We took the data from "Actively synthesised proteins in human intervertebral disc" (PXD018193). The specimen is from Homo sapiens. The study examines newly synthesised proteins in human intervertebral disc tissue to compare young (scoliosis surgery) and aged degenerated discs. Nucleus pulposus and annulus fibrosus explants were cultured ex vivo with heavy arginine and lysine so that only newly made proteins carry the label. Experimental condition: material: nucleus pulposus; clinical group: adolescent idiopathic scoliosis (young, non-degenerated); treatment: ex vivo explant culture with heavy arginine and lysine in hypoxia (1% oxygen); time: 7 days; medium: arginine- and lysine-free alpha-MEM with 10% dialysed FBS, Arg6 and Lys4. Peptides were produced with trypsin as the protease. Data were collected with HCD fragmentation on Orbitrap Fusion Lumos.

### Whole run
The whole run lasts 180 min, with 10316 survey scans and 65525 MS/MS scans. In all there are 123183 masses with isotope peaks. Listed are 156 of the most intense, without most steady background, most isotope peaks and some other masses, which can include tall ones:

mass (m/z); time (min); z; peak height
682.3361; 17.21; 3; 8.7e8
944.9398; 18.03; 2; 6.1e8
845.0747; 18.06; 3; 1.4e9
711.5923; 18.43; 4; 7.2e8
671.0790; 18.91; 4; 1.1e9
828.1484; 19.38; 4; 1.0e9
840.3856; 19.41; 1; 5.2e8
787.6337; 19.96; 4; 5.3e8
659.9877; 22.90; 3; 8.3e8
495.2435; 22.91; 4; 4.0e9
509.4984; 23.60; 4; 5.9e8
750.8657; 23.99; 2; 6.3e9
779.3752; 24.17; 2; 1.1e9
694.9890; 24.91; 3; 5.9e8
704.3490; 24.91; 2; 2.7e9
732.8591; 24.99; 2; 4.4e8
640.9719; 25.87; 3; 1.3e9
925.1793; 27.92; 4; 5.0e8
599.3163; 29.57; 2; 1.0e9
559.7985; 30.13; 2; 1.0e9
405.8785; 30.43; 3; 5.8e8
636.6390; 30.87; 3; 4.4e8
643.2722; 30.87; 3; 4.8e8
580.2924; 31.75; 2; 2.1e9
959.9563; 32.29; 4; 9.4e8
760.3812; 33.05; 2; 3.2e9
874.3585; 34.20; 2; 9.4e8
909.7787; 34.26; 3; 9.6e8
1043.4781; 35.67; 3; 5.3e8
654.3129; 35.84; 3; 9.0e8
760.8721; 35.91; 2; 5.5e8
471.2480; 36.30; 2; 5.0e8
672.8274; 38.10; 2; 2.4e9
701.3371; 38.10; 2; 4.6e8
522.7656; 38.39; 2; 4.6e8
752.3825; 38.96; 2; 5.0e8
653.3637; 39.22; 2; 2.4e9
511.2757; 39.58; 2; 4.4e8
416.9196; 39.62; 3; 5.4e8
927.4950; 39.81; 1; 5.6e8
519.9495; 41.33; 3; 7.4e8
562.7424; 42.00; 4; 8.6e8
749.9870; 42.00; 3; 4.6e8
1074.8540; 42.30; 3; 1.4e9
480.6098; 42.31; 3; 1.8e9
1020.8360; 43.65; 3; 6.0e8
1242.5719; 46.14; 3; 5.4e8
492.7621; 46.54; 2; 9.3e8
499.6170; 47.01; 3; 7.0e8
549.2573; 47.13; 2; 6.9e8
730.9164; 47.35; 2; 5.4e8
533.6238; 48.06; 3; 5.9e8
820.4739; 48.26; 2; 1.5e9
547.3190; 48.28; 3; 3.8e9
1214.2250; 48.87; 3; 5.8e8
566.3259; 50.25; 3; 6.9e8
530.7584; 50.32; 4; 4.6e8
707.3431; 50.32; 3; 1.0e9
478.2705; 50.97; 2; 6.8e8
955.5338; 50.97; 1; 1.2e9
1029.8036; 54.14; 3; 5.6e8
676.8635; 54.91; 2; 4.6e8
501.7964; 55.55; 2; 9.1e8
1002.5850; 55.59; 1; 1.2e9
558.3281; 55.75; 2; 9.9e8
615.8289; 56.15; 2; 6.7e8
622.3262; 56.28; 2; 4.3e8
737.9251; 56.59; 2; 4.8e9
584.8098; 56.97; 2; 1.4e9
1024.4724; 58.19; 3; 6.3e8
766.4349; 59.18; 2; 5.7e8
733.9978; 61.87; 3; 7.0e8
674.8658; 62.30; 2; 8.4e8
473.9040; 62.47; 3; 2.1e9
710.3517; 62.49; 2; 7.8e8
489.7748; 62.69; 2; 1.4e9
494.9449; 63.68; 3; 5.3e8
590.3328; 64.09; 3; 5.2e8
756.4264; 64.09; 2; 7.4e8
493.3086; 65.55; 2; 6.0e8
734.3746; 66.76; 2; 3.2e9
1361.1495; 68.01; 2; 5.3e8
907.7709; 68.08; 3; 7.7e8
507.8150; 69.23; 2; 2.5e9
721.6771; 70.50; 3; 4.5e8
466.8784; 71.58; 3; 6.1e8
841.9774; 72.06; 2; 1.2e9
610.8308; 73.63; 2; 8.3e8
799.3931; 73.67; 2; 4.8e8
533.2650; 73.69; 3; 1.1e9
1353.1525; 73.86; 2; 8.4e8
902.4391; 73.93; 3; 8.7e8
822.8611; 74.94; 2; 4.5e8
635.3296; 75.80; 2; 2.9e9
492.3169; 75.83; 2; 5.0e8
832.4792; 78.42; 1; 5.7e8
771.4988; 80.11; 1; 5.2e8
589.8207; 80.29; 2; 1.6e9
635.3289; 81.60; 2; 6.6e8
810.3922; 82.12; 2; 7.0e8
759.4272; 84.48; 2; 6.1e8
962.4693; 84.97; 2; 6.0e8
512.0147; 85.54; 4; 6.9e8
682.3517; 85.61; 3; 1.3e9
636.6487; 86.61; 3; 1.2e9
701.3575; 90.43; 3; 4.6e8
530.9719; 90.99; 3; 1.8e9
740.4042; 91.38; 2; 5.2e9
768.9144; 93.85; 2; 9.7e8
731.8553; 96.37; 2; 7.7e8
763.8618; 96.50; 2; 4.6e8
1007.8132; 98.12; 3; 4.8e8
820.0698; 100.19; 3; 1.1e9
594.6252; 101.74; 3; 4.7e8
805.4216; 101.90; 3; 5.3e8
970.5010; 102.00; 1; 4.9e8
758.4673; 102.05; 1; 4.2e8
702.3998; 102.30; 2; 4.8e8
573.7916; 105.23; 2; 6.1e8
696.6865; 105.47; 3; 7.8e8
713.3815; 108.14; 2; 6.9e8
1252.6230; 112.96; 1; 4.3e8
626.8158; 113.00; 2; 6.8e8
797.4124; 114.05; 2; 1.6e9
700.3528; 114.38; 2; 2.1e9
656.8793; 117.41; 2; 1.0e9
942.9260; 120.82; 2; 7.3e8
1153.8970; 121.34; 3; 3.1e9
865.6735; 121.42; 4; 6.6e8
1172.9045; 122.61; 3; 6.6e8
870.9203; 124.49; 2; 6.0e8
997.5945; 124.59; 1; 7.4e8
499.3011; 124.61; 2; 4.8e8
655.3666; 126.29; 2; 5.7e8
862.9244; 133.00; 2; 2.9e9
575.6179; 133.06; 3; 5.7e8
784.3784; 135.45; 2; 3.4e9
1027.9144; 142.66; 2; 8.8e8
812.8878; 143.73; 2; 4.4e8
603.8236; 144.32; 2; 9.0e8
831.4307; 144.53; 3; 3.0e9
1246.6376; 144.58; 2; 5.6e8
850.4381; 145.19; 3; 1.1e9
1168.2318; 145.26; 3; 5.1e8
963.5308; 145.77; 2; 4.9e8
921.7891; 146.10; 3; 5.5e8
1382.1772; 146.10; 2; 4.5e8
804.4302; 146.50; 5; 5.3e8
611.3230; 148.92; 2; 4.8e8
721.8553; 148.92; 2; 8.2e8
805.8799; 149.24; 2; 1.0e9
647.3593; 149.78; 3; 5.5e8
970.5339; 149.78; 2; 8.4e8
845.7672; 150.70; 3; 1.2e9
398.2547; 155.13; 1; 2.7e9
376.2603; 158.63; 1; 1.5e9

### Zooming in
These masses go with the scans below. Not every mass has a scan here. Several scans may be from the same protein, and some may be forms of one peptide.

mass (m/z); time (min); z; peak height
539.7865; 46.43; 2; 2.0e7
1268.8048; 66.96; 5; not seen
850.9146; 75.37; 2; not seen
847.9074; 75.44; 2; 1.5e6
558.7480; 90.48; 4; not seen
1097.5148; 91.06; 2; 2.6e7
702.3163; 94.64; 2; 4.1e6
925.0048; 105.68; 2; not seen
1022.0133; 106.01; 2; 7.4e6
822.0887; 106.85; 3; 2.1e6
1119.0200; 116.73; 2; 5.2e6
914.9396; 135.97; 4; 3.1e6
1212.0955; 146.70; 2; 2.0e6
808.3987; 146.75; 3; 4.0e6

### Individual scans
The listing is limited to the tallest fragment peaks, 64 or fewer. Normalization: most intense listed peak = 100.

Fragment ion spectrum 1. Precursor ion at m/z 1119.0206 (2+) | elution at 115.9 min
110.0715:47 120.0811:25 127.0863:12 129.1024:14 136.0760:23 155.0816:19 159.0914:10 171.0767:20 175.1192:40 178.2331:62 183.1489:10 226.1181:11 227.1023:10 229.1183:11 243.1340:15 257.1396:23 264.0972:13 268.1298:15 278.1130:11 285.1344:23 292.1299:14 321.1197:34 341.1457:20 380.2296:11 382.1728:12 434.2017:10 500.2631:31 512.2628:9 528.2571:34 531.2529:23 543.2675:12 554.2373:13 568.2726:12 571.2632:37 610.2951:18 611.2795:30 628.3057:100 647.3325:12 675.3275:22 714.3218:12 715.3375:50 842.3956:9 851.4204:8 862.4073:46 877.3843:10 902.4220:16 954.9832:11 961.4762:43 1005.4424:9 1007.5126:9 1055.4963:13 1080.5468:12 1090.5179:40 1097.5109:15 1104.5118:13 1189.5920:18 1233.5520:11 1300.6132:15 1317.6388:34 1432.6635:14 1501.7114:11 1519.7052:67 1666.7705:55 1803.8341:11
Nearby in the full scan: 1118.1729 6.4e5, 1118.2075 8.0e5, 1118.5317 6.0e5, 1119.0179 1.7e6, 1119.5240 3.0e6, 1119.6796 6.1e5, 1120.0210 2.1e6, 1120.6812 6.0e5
Marked peaks:
- 175.1192: y1 +R
- 531.2529: y5
- 628.3057: y6 +P
- 715.3375: y7 +S
- 862.4073: y8 +F
- 961.4762: y9 +V
- 1090.5179: y10 +E
- 1189.5920: y11 +V
- 1317.6388: y12 +Q
- 1432.6635: y13 +D
- 1519.7052: y14 +S
- 1666.7705: y15 +F
- 264.0972: b2 +[+43.0058]-YG
- 321.1197: b3 +G
- 434.2017: b4 +L
- 571.2632: b5 +H
- 1803.8341: b16
- 902.4220: b16^2
- 610.2951: y6-18
- 611.2795: y6-17
- 1300.6132: y12-17
- 543.2675: a5
- 127.0863: int(PG-28)
- 155.0816: int(PG)
- 229.1183: int(VE)
- 257.1396: int(HF-28)
- 285.1344: int(HF)
- 110.0715: immonium H
- 120.0811: immonium F
- 136.0760: immonium Y
Peptide candidates:
* [+43.0058]-YGGLHFSDQVEVFSPPGSDR - very likely, 90%
Protein: Collagen alpha-2(VI) chain (COL6A2, P12110)

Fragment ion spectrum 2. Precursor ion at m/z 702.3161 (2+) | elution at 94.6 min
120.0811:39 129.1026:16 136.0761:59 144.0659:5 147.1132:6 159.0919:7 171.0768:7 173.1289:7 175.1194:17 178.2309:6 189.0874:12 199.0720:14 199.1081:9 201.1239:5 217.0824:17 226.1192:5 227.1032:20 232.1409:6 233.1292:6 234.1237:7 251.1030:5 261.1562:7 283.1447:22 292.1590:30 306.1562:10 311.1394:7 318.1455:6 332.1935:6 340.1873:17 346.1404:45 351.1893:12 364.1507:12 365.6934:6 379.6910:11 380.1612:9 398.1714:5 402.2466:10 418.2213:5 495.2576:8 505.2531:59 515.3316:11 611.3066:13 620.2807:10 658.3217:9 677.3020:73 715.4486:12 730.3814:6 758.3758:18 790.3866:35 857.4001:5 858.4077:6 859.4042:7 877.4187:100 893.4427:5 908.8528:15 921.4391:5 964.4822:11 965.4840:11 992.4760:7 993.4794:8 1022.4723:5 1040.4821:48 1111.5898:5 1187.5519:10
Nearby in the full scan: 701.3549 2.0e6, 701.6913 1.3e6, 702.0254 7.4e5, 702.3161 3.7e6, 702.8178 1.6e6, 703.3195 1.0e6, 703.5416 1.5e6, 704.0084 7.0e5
Marked peaks:
- 175.1194: y1 +R
- 232.1409: y2 +G
- 418.2213: y3 +W
- 505.2531: y4 +S
- 620.2807: y5 +D
- 677.3020: y6 +G
- 790.3866: y7 +I
- 877.4187: y8 +S
- 1040.4821: y9 +Y
- 1187.5519: y10 +F
- 217.0824: b2 +DT
- 364.1507: b3 +F
- 859.4042: y8-18
- 1022.4723: y9-18
- 199.0720: b2-18
- 346.1404: b3-18
- 189.0874: a2
- 173.1289: int(SI-28)
- 201.1239: int(SI)
- 251.1030: int(YS)
- 283.1447: int(FY-28)
- 311.1394: int(FY)
- 380.1612: int(FYS-18)
- 398.1714: int(FYS)
- 120.0811: immonium F
- 136.0761: immonium Y
- 159.0919: immonium W
Peptide candidates:
* DTFYSIGDSWGR - near certain, 99%
Protein: Fibronectin type III domain-containing protein 1 (FNDC1, Q4ZHG4)

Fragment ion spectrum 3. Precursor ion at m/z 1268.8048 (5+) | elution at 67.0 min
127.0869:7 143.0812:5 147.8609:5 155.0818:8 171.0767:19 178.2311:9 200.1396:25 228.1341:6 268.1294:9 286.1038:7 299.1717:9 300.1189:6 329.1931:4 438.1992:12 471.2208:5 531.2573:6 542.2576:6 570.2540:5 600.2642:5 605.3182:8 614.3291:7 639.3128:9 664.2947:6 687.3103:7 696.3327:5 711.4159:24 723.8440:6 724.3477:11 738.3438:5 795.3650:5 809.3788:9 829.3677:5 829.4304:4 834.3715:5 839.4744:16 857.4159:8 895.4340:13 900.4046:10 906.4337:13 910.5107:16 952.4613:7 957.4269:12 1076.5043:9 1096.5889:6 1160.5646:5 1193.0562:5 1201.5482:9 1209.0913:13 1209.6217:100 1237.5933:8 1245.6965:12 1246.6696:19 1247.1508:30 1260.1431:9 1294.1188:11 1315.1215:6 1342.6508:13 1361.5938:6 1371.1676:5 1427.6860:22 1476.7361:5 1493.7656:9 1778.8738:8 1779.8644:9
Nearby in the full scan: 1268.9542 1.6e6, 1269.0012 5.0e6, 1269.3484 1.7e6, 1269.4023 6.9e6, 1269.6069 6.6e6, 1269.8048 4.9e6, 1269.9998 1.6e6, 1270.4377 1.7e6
Marked peaks: none made
Peptide candidates: unassigned

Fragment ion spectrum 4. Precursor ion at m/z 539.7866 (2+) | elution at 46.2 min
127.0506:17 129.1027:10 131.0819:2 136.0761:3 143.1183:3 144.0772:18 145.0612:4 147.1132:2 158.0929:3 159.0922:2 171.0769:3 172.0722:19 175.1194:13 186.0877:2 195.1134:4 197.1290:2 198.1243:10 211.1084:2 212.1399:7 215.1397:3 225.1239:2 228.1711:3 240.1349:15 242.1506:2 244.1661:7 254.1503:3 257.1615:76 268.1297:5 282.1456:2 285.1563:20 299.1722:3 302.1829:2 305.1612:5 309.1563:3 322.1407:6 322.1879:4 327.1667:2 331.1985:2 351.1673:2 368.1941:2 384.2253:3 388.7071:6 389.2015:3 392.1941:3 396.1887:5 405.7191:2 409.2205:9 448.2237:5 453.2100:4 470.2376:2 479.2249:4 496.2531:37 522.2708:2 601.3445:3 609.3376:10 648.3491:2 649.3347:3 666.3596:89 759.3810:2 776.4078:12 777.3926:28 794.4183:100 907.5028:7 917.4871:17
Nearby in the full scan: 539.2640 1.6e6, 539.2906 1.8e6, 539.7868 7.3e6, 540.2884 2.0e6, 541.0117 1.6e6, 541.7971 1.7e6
Marked peaks:
- 175.1194: y1 +R
- 322.1879: y2 +F
- 409.2205: y3 +S
- 496.2531: y4 +S
- 609.3376: y5 +I
- 666.3596: y6 +G
- 794.4183: y7 +Q
- 907.5028: y8 +L
- 172.0722: b1 +[+57.0215]-N
- 285.1563: b2 +L
- 470.2376: b4 +QG
- 158.0929: y1-17
- 305.1612: y2-17
- 392.1941: y3-17
- 479.2249: y4-17
- 648.3491: y6-18
- 649.3347: y6-17
- 776.4078: y7-18
- 777.3926: y7-17
- 388.7071: y7-18^2
- 389.2015: y7-17^2
- 268.1297: b2-17
- 396.1887: b3-17
- 453.2100: b4-17
- 144.0772: a1
- 257.1615: a2
- 186.0877: int(QG)
- 242.1506: int(LQ)
- 299.1722: int(LQG)
- 322.1407: int(SSF)
Peptide candidates:
* [+57.0215]-NLQGISSFR - likely, 80%
Protein: Collagen alpha-2(VI) chain (COL6A2, P12110), if the peptide is right

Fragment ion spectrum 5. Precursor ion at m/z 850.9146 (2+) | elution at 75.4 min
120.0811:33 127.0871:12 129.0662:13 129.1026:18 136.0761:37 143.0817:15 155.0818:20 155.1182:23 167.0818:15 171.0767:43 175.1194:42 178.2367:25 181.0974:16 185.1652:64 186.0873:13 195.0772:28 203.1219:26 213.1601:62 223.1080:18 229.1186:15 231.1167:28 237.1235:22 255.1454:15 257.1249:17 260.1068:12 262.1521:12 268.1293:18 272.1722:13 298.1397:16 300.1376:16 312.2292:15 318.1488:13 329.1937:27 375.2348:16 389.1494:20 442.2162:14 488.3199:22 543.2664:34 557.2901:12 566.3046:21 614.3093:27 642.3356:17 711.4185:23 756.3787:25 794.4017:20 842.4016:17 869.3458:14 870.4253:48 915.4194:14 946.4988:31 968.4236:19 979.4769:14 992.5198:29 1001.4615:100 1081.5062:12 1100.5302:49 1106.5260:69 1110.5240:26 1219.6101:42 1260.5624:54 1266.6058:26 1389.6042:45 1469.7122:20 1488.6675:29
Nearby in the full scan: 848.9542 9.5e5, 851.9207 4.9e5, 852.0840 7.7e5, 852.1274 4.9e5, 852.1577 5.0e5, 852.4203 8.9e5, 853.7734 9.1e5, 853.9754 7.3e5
Marked peaks:
- 442.2162: y3 +C[+57.0215]TR[+6.0201]
- 543.2664: y4 +T
- 642.3356: y5 +V
- 756.3787: y6 +N
- 870.4253: y7 +N
- 1001.4615: y8 +M
- 1100.5302: y9 +V
- 1260.5624: y10 +C[+57.0215]
- 1389.6042: y11 +E
- 1488.6675: y12 +V
- 213.1601: b2 +LV
- 312.2292: b3 +V
- 185.1652: a2
- 842.4016: p-17^2
- 389.1494: int(VEC[+57.0215])
Peptide candidates:
* LVVEC[+57.0215]VMNNVTC[+57.0215]TR[+6.0201] - near certain, 99%
Protein: Fatty acid-binding protein 5 (FABP5, Q01469)

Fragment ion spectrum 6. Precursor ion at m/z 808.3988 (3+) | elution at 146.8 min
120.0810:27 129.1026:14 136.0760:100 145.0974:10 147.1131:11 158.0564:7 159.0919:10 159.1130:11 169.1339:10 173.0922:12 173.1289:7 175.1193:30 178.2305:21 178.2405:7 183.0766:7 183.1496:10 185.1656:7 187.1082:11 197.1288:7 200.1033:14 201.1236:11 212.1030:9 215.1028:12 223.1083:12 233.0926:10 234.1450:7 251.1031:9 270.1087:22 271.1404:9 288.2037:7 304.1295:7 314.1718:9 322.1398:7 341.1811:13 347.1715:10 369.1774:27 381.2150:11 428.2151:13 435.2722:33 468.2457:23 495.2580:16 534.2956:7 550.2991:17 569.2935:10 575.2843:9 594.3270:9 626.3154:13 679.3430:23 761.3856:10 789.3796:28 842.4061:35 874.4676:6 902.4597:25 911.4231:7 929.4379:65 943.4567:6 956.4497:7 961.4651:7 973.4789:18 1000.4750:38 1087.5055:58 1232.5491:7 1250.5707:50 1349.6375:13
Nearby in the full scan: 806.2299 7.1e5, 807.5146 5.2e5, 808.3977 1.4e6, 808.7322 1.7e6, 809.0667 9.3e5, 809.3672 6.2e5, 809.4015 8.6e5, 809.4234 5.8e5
Marked peaks:
- 175.1193: y1 +R
- 288.2037: y2 +I
- 435.2722: y3 +F
- 550.2991: y4 +D
- 679.3430: y5 +E
- 842.4061: y6 +Y
- 929.4379: y7 +S
- 1000.4750: y8 +A
- 1087.5055: y9 +S
- 1250.5707: y10 +Y
- 1349.6375: y11 +V
- 173.0922: b2 +AT
- 961.4651: b10
- 911.4231: y7-18
- 1232.5491: y10-18
- 943.4567: b10-18
- 145.0974: a2
- 173.1289: int(VT-28)
- 187.1082: int(DV-28)
- 201.1236: int(VT)
- 215.1028: int(DV)
- 223.1083: int(YS-28)
- 233.0926: int(YS-18)
- 251.1031: int(YS)
- 270.1087: int(PGD)
- 304.1295: int(TGY-18)
- 314.1718: int(DVV)
- 322.1398: int(TGY)
- 369.1774: int(PGDV)
- 468.2457: int(PGDVV)
- 569.2935: int(PGDVVT)
- 120.0810: immonium F
- 136.0760: immonium Y
Peptide candidates:
* ATPGDVVTGYLVYSASYEDFIR - near certain, 99%
Protein: Fibronectin type III domain-containing protein 1 (FNDC1, Q4ZHG4)

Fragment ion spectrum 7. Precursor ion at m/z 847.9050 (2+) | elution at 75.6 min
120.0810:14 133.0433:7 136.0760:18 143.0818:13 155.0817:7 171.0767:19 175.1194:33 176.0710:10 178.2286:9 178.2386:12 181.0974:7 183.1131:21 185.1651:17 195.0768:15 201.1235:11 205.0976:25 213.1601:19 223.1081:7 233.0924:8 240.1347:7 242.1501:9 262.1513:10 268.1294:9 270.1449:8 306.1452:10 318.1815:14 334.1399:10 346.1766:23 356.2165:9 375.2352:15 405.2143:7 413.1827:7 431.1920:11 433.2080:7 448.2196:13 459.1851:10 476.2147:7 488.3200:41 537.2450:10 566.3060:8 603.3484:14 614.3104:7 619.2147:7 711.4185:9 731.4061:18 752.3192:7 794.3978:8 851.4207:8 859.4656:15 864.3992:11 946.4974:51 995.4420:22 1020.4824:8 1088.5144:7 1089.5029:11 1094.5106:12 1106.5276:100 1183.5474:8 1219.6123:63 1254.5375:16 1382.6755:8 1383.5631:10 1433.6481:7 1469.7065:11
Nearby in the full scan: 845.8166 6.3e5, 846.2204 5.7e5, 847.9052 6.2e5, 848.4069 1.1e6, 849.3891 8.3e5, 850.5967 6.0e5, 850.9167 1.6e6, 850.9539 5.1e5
Compared with scan 5, the neutral mass is about 6.02 Da lighter. Recurring here: scan 5's b2. Shifted by that mass: that scan's y4 to 537.2450, y7 to 864.3992, y8 to 995.4420, y9 to 1094.5106, y10 to 1254.5375.
Marked peaks:
- 175.1194: y1 +R
- 537.2450: y4 +TC[+57.0215]T
- 864.3992: y7 +NNV
- 995.4420: y8 +M
- 1094.5106: y9 +V
- 1254.5375: y10 +C[+57.0215]
- 213.1601: b2 +LV
- 185.1651: a2
- 133.0433: immonium C(cam)
Peptide candidates:
* LVVEC[+57.0215]VMNNVTC[+57.0215]TR - near certain, 99%
Protein: Fatty acid-binding protein 5 (FABP5, Q01469)

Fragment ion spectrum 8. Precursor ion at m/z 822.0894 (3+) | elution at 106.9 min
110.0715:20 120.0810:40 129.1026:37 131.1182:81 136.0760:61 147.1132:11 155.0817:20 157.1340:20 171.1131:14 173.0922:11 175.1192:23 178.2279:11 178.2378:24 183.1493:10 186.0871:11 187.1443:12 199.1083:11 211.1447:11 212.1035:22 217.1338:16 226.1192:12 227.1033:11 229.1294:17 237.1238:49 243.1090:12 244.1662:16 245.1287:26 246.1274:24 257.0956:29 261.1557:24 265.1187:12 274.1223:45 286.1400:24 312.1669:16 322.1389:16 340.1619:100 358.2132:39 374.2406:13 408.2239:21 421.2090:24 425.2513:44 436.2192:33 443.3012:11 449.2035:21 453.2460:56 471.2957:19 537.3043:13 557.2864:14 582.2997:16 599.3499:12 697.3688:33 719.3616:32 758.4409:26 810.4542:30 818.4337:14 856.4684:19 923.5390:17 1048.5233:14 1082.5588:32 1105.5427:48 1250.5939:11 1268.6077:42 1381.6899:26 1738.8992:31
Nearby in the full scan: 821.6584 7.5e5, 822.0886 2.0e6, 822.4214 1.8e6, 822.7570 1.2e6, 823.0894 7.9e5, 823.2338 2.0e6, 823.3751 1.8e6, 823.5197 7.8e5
Marked peaks:
- 582.2997: y5
- 719.3616: y6 +H
- 818.4337: y7 +V
- 1048.5233: y9 +TE
- 1105.5427: y10 +G
- 1268.6077: y11 +Y
- 1381.6899: y12 +L
- 1738.8992: y15 +PFL
- 274.1223: b2 +LC[+57.0215]
- 1250.5939: y11-18
- 246.1274: a2
- 212.1035: int(PGG)
- 243.1090: int(GGQ)
- 322.1389: int(YGT)
- 340.1619: int(PGGQ)
- 358.2132: int(LPF)
- 453.2460: int(PGGQL)
- 471.2957: int(LPFL)
- 537.3043: int(FLLY)
- 110.0715: immonium H
- 120.0810: immonium F
- 136.0760: immonium Y
Peptide candidates:
* LC[+57.0215]PGGQLPFLLYGTEVHTDTNK[+4.0251] - very likely, 90%
Protein: Chloride intracellular channel protein 1 (CLIC1, O00299)

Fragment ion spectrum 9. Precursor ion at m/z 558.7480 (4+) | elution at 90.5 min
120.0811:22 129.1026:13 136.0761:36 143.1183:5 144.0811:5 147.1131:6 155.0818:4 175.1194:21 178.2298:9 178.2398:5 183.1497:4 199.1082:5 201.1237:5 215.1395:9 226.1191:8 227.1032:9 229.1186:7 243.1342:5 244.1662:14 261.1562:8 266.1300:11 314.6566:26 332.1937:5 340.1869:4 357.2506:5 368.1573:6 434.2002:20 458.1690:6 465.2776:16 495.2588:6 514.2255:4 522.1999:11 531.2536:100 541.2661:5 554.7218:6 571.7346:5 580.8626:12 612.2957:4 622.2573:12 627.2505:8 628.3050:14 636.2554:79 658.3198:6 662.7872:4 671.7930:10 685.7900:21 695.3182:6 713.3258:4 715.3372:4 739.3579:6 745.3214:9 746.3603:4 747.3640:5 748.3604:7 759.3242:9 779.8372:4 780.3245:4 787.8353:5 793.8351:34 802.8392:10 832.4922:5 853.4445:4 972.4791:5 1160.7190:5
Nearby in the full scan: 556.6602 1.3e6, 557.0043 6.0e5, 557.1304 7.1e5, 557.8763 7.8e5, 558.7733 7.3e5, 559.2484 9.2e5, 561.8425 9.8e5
Relative to scan 1, the neutral mass is about 5.06 Da lighter. The peaks in common include scan 1's y1, y5, y6 and y7.
Marked peaks:
- 175.1194: y1 +R
- 434.2002: y4 +GSD
- 531.2536: y5 +P
- 266.1300: y5^2
- 628.3050: y6 +P
- 314.6566: y6^2
- 715.3372: y7 +S
- 458.1690: b8^2
- 522.1999: b9^2 +Q
- 571.7346: b10^2 +V
- 636.2554: b11^2 +E
- 685.7900: b12^2 +V
- 759.3242: b13^2 +F
- 802.8392: b14^2 +S
- 514.2255: y5-17
- 627.2505: b11-18^2
- 793.8351: b14-18^2
- 155.0818: int(PG)
- 201.1237: int(VE-28)
- 229.1186: int(VE)
- 120.0811: immonium F
- 136.0761: immonium Y
Peptide candidates:
* YGGLHFSDQVEVFSPPGSDR and a calcium ion in place of two protons (+37.947 Da), position not fixed by the fragments - very likely, 90%
Protein: Collagen alpha-2(VI) chain (COL6A2, P12110)

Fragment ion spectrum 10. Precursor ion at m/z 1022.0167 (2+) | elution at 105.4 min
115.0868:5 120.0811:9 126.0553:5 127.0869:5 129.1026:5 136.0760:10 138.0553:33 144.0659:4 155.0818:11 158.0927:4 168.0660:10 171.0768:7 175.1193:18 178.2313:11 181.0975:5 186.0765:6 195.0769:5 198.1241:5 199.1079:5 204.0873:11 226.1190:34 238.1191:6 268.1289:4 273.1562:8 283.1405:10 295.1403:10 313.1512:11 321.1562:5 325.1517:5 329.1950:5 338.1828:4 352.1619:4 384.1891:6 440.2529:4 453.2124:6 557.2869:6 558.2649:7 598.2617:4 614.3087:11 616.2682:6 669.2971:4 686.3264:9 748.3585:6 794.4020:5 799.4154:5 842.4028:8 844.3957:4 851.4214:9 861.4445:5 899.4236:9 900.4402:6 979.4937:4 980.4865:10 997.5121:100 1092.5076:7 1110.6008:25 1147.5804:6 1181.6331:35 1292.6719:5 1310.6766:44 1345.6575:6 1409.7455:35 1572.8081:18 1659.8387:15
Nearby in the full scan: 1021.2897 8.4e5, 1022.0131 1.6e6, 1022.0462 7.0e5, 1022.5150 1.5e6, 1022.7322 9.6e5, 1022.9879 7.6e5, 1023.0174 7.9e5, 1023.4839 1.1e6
Marked peaks:
- 175.1193: y1 +R
- 338.1828: y2 +Y
- 558.2649: y4 +GY
- 686.3264: y5 +Q
- 799.4154: y6 +I
- 997.5121: y8 +PT
- 1110.6008: y9 +L
- 1181.6331: y10 +A
- 1310.6766: y11 +E
- 1409.7455: y12 +V
- 1572.8081: y13 +Y
- 1659.8387: y14 +S
- 384.1891: b4
- 158.0927: y1-17
- 321.1562: y2-17
- 669.2971: y5-17
- 979.4937: y8-18
- 980.4865: y8-17
- 1292.6719: y11-18
- 238.1191: b3-18
- 453.2124: b5-18
- 616.2682: b6-18
- 127.0869: int(GP-28)
- 155.0818: int(GP)
- 181.0975: int(PT-18)
- 198.1241: int(PQ-28)
- 199.1079: int(PT)
- 226.1190: int(PQ)
- 283.1405: int(GPQ)
- 295.1403: int(PQS-18)
- 313.1512: int(PQS)
- 440.2529: int(PTIQ)
- 136.0760: immonium Y
Peptide candidates:
* TGPQSYVEALPTIQGYYR - near certain, 99%
Protein: Fibronectin type III domain-containing protein 1 (FNDC1, Q4ZHG4)

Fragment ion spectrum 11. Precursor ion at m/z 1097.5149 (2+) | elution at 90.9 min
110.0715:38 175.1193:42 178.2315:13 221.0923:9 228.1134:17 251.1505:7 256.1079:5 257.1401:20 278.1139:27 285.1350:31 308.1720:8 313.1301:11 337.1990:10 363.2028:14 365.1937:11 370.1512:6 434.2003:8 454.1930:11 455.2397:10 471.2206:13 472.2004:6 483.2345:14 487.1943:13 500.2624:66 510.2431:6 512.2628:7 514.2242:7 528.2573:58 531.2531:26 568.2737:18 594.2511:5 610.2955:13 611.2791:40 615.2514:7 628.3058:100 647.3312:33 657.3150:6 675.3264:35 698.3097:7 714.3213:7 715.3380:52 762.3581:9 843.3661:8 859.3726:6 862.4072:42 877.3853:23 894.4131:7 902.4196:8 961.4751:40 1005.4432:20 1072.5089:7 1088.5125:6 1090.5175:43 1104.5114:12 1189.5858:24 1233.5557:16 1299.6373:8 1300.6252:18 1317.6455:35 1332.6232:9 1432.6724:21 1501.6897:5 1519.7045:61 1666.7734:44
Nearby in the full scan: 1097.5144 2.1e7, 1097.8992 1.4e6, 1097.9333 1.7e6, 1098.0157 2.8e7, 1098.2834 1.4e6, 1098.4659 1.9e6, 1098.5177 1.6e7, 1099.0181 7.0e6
Compared with scan 9, the neutral mass is about 37.95 Da lighter. Shared peaks include that scan's y1, y4, y5, y6 and y7.
Marked peaks:
- 175.1193: y1 +R
- 434.2003: y4 +GSD
- 531.2531: y5 +P
- 628.3058: y6 +P
- 715.3380: y7 +S
- 862.4072: y8 +F
- 961.4751: y9 +V
- 1090.5175: y10 +E
- 1189.5858: y11 +V
- 1317.6455: y12 +Q
- 1432.6724: y13 +D
- 1519.7045: y14 +S
- 1666.7734: y15 +F
- 902.4196: y16^2 +H
- 221.0923: b2 +YG
- 278.1139: b3 +G
- 528.2573: b5 +LH
- 675.3264: b6 +F
- 762.3581: b7 +S
- 877.3853: b8 +D
- 1005.4432: b9 +Q
- 1104.5114: b10 +V
- 1233.5557: b11 +E
- 1332.6232: b12 +V
- 514.2242: y5-17
- 610.2955: y6-18
- 611.2791: y6-17
- 698.3097: y7-17
- 1072.5089: y10-18
- 1299.6373: y12-18
- 1300.6252: y12-17
- 1501.6897: y14-18
- 510.2431: b5-18
- 657.3150: b6-18
- 859.3726: b8-18
- 500.2624: a5
- 647.3312: a6
- 1088.5125: p-18^2
- 251.1505: int(LH)
- 257.1401: int(HF-28)
- 285.1350: int(HF)
- 308.1720: int(GLH)
- 365.1937: int(GGLH)
- 454.1930: int(PPGSD)
- 455.2397: int(GLHF)
- 487.1943: int(HFSD)
- 110.0715: immonium H
Peptide candidates:
* YGGLHFSDQVEVFSPPGSDR - near certain, 99%
Protein: Collagen alpha-2(VI) chain (COL6A2, P12110)

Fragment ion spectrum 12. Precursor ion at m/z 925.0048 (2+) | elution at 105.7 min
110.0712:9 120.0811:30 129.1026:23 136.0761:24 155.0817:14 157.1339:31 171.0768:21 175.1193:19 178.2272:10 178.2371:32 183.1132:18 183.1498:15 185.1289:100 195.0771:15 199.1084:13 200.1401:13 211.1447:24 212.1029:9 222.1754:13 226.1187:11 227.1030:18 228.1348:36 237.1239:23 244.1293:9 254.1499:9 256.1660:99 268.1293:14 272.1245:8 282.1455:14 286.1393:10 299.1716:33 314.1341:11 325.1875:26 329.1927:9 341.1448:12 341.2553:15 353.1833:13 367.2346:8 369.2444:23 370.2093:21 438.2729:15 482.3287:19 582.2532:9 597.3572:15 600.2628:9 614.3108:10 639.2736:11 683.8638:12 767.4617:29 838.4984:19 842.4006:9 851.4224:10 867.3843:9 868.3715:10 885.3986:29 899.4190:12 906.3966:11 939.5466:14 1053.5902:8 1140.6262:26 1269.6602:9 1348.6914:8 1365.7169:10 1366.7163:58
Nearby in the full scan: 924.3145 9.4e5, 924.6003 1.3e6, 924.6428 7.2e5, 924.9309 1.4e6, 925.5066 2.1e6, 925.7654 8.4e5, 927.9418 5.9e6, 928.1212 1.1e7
Marked peaks:
- 222.1754: y2 +AK[+4.0251]
- 482.3287: y4 +IF
- 597.3572: y5 +D
- 767.4617: y7 +GL
- 838.4984: y8 +A
- 939.5466: y9 +T
- 1053.5902: y10 +N
- 1140.6262: y11 +S
- 1269.6602: y12 +E
- 1366.7163: y13 +P
- 683.8638: y13^2
- 185.1289: b2 +LA
- 256.1660: b3 +A
- 157.1339: a2
- 199.1084: int(PE-28)
- 200.1401: int(LN-28)
- 212.1029: int(NP)
- 227.1030: int(PE)
- 228.1348: int(LN)
- 286.1393: int(GLD)
- 299.1716: int(ALN)
- 314.1341: int(PES)
- 325.1875: int(LNP)
- 341.1448: int(NPE)
- 370.2093: int(AALN)
- 600.2628: int(PESNTA)
- 120.0811: immonium F
Peptide candidates:
* LAALNPESNTAGLDIFAK[+4.0251] - very likely, 95%
Protein: Chloride intracellular channel protein 1 (CLIC1, O00299)

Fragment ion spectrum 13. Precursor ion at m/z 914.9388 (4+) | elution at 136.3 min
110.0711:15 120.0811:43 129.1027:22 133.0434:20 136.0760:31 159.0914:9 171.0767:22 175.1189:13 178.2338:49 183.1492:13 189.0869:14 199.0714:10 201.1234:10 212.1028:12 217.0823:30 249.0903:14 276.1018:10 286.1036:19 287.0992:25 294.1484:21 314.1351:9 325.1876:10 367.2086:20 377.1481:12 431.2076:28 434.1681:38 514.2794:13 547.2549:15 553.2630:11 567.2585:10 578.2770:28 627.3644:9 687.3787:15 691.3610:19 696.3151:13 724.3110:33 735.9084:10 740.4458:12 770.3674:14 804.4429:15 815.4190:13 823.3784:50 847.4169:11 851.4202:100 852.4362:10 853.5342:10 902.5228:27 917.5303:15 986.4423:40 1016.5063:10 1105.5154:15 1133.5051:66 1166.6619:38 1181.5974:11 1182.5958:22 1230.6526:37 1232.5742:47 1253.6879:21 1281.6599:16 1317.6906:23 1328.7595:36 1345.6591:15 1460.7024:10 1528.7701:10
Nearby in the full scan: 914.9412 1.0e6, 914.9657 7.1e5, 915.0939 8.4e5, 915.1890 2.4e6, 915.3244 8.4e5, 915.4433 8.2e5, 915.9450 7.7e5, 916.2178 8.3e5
Marked peaks:
- 294.1484: y2 +M[+15.9949]K
- 431.2076: y3 +H
- 578.2770: y4 +F
- 691.3610: y5 +L
- 804.4429: y6 +L
- 917.5303: y7 +I
- 1230.6526: y10 +PTD
- 1317.6906: y11 +S
- 847.4169: y14^2 +TM[+15.9949]Q
- 217.0823: b2 +TD
- 724.3110: b6
- 823.3784: b7 +V
- 986.4423: b8 +Y
- 1133.5051: b9 +F
- 567.2585: b9^2
- 1232.5742: b10 +V
- 1345.6591: b11 +L
- 1460.7024: b12 +D
- 129.1027: y1-18
- 367.2086: y3-64
- 514.2794: y4-64
- 627.3644: y5-64
- 740.4458: y6-64
- 853.5342: y7-64
- 1166.6619: y10-64
- 1253.6879: y11-64
- 815.4190: y14-64^2
- 199.0714: b2-18
- 189.0869: a2
- 696.3151: a6
- 1105.5154: a9
- 201.1234: int(VT)
- 249.0903: int(TM[+15.9949])
- 276.1018: int(M[+15.9949]Q)
- 314.1351: int(PTD)
- 377.1481: int(TM[+15.9949]Q)
- 110.0711: immonium H
- 120.0811: immonium F
- 133.0434: immonium C(cam)
- 136.0760: immonium Y
Peptide candidates:
* TDC[+57.0215]PIHVYFVLDTSESVTM[+15.9949]QSPTDILLFHM[+15.9949]K - near certain, 98%
Protein: Collagen alpha-2(VI) chain (COL6A2, P12110)

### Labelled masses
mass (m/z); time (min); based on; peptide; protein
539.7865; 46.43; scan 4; [+57.0215]-NLQGISSFR (uncertain); COL6A2, if the peptide is right
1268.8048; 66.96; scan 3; unlabelled; -
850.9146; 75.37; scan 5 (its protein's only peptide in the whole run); LVVEC[+57.0215]VMNNVTC[+57.0215]TR[+6.0201]; FABP5 (rests on one peptide)
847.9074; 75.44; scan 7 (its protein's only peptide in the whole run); LVVEC[+57.0215]VMNNVTC[+57.0215]TR; FABP5 (rests on one peptide)
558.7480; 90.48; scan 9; YGGLHFSDQVEVFSPPGSDR with a calcium ion in place of two protons (+37.947 Da) (unlocalised); COL6A2
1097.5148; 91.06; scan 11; YGGLHFSDQVEVFSPPGSDR; COL6A2
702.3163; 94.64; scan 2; DTFYSIGDSWGR; FNDC1
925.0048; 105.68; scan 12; LAALNPESNTAGLDIFAK[+4.0251]; CLIC1
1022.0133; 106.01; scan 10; TGPQSYVEALPTIQGYYR; FNDC1
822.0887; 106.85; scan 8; LC[+57.0215]PGGQLPFLLYGTEVHTDTNK[+4.0251]; CLIC1
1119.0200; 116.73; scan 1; [+43.0058]-YGGLHFSDQVEVFSPPGSDR; COL6A2
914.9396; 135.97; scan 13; TDC[+57.0215]PIHVYFVLDTSESVTM[+15.9949]QSPTDILLFHM[+15.9949]K; COL6A2
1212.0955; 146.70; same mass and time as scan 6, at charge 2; ATPGDVVTGYLVYSASYEDFIR; FNDC1
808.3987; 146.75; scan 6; ATPGDVVTGYLVYSASYEDFIR; FNDC1

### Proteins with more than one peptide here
- Scans 1, 9, 11 and 13: 2 peptides of Collagen alpha-2(VI) chain (COL6A2, P12110). These scans cover residues 41-71 and 96-115 of its 1019 residues. Scan 4 may belong here too.
- Scans 2, 6 and 10: 3 peptides of Fibronectin type III domain-containing protein 1 (FNDC1, Q4ZHG4). These scans cover residues 1681-1702, 1816-1827 and 1843-1860 of its 1894 residues.
- Scans 8 and 12: 2 peptides of Chloride intracellular channel protein 1 (CLIC1, O00299). These scans cover residues 58-79 and 96-113 of its 241 residues.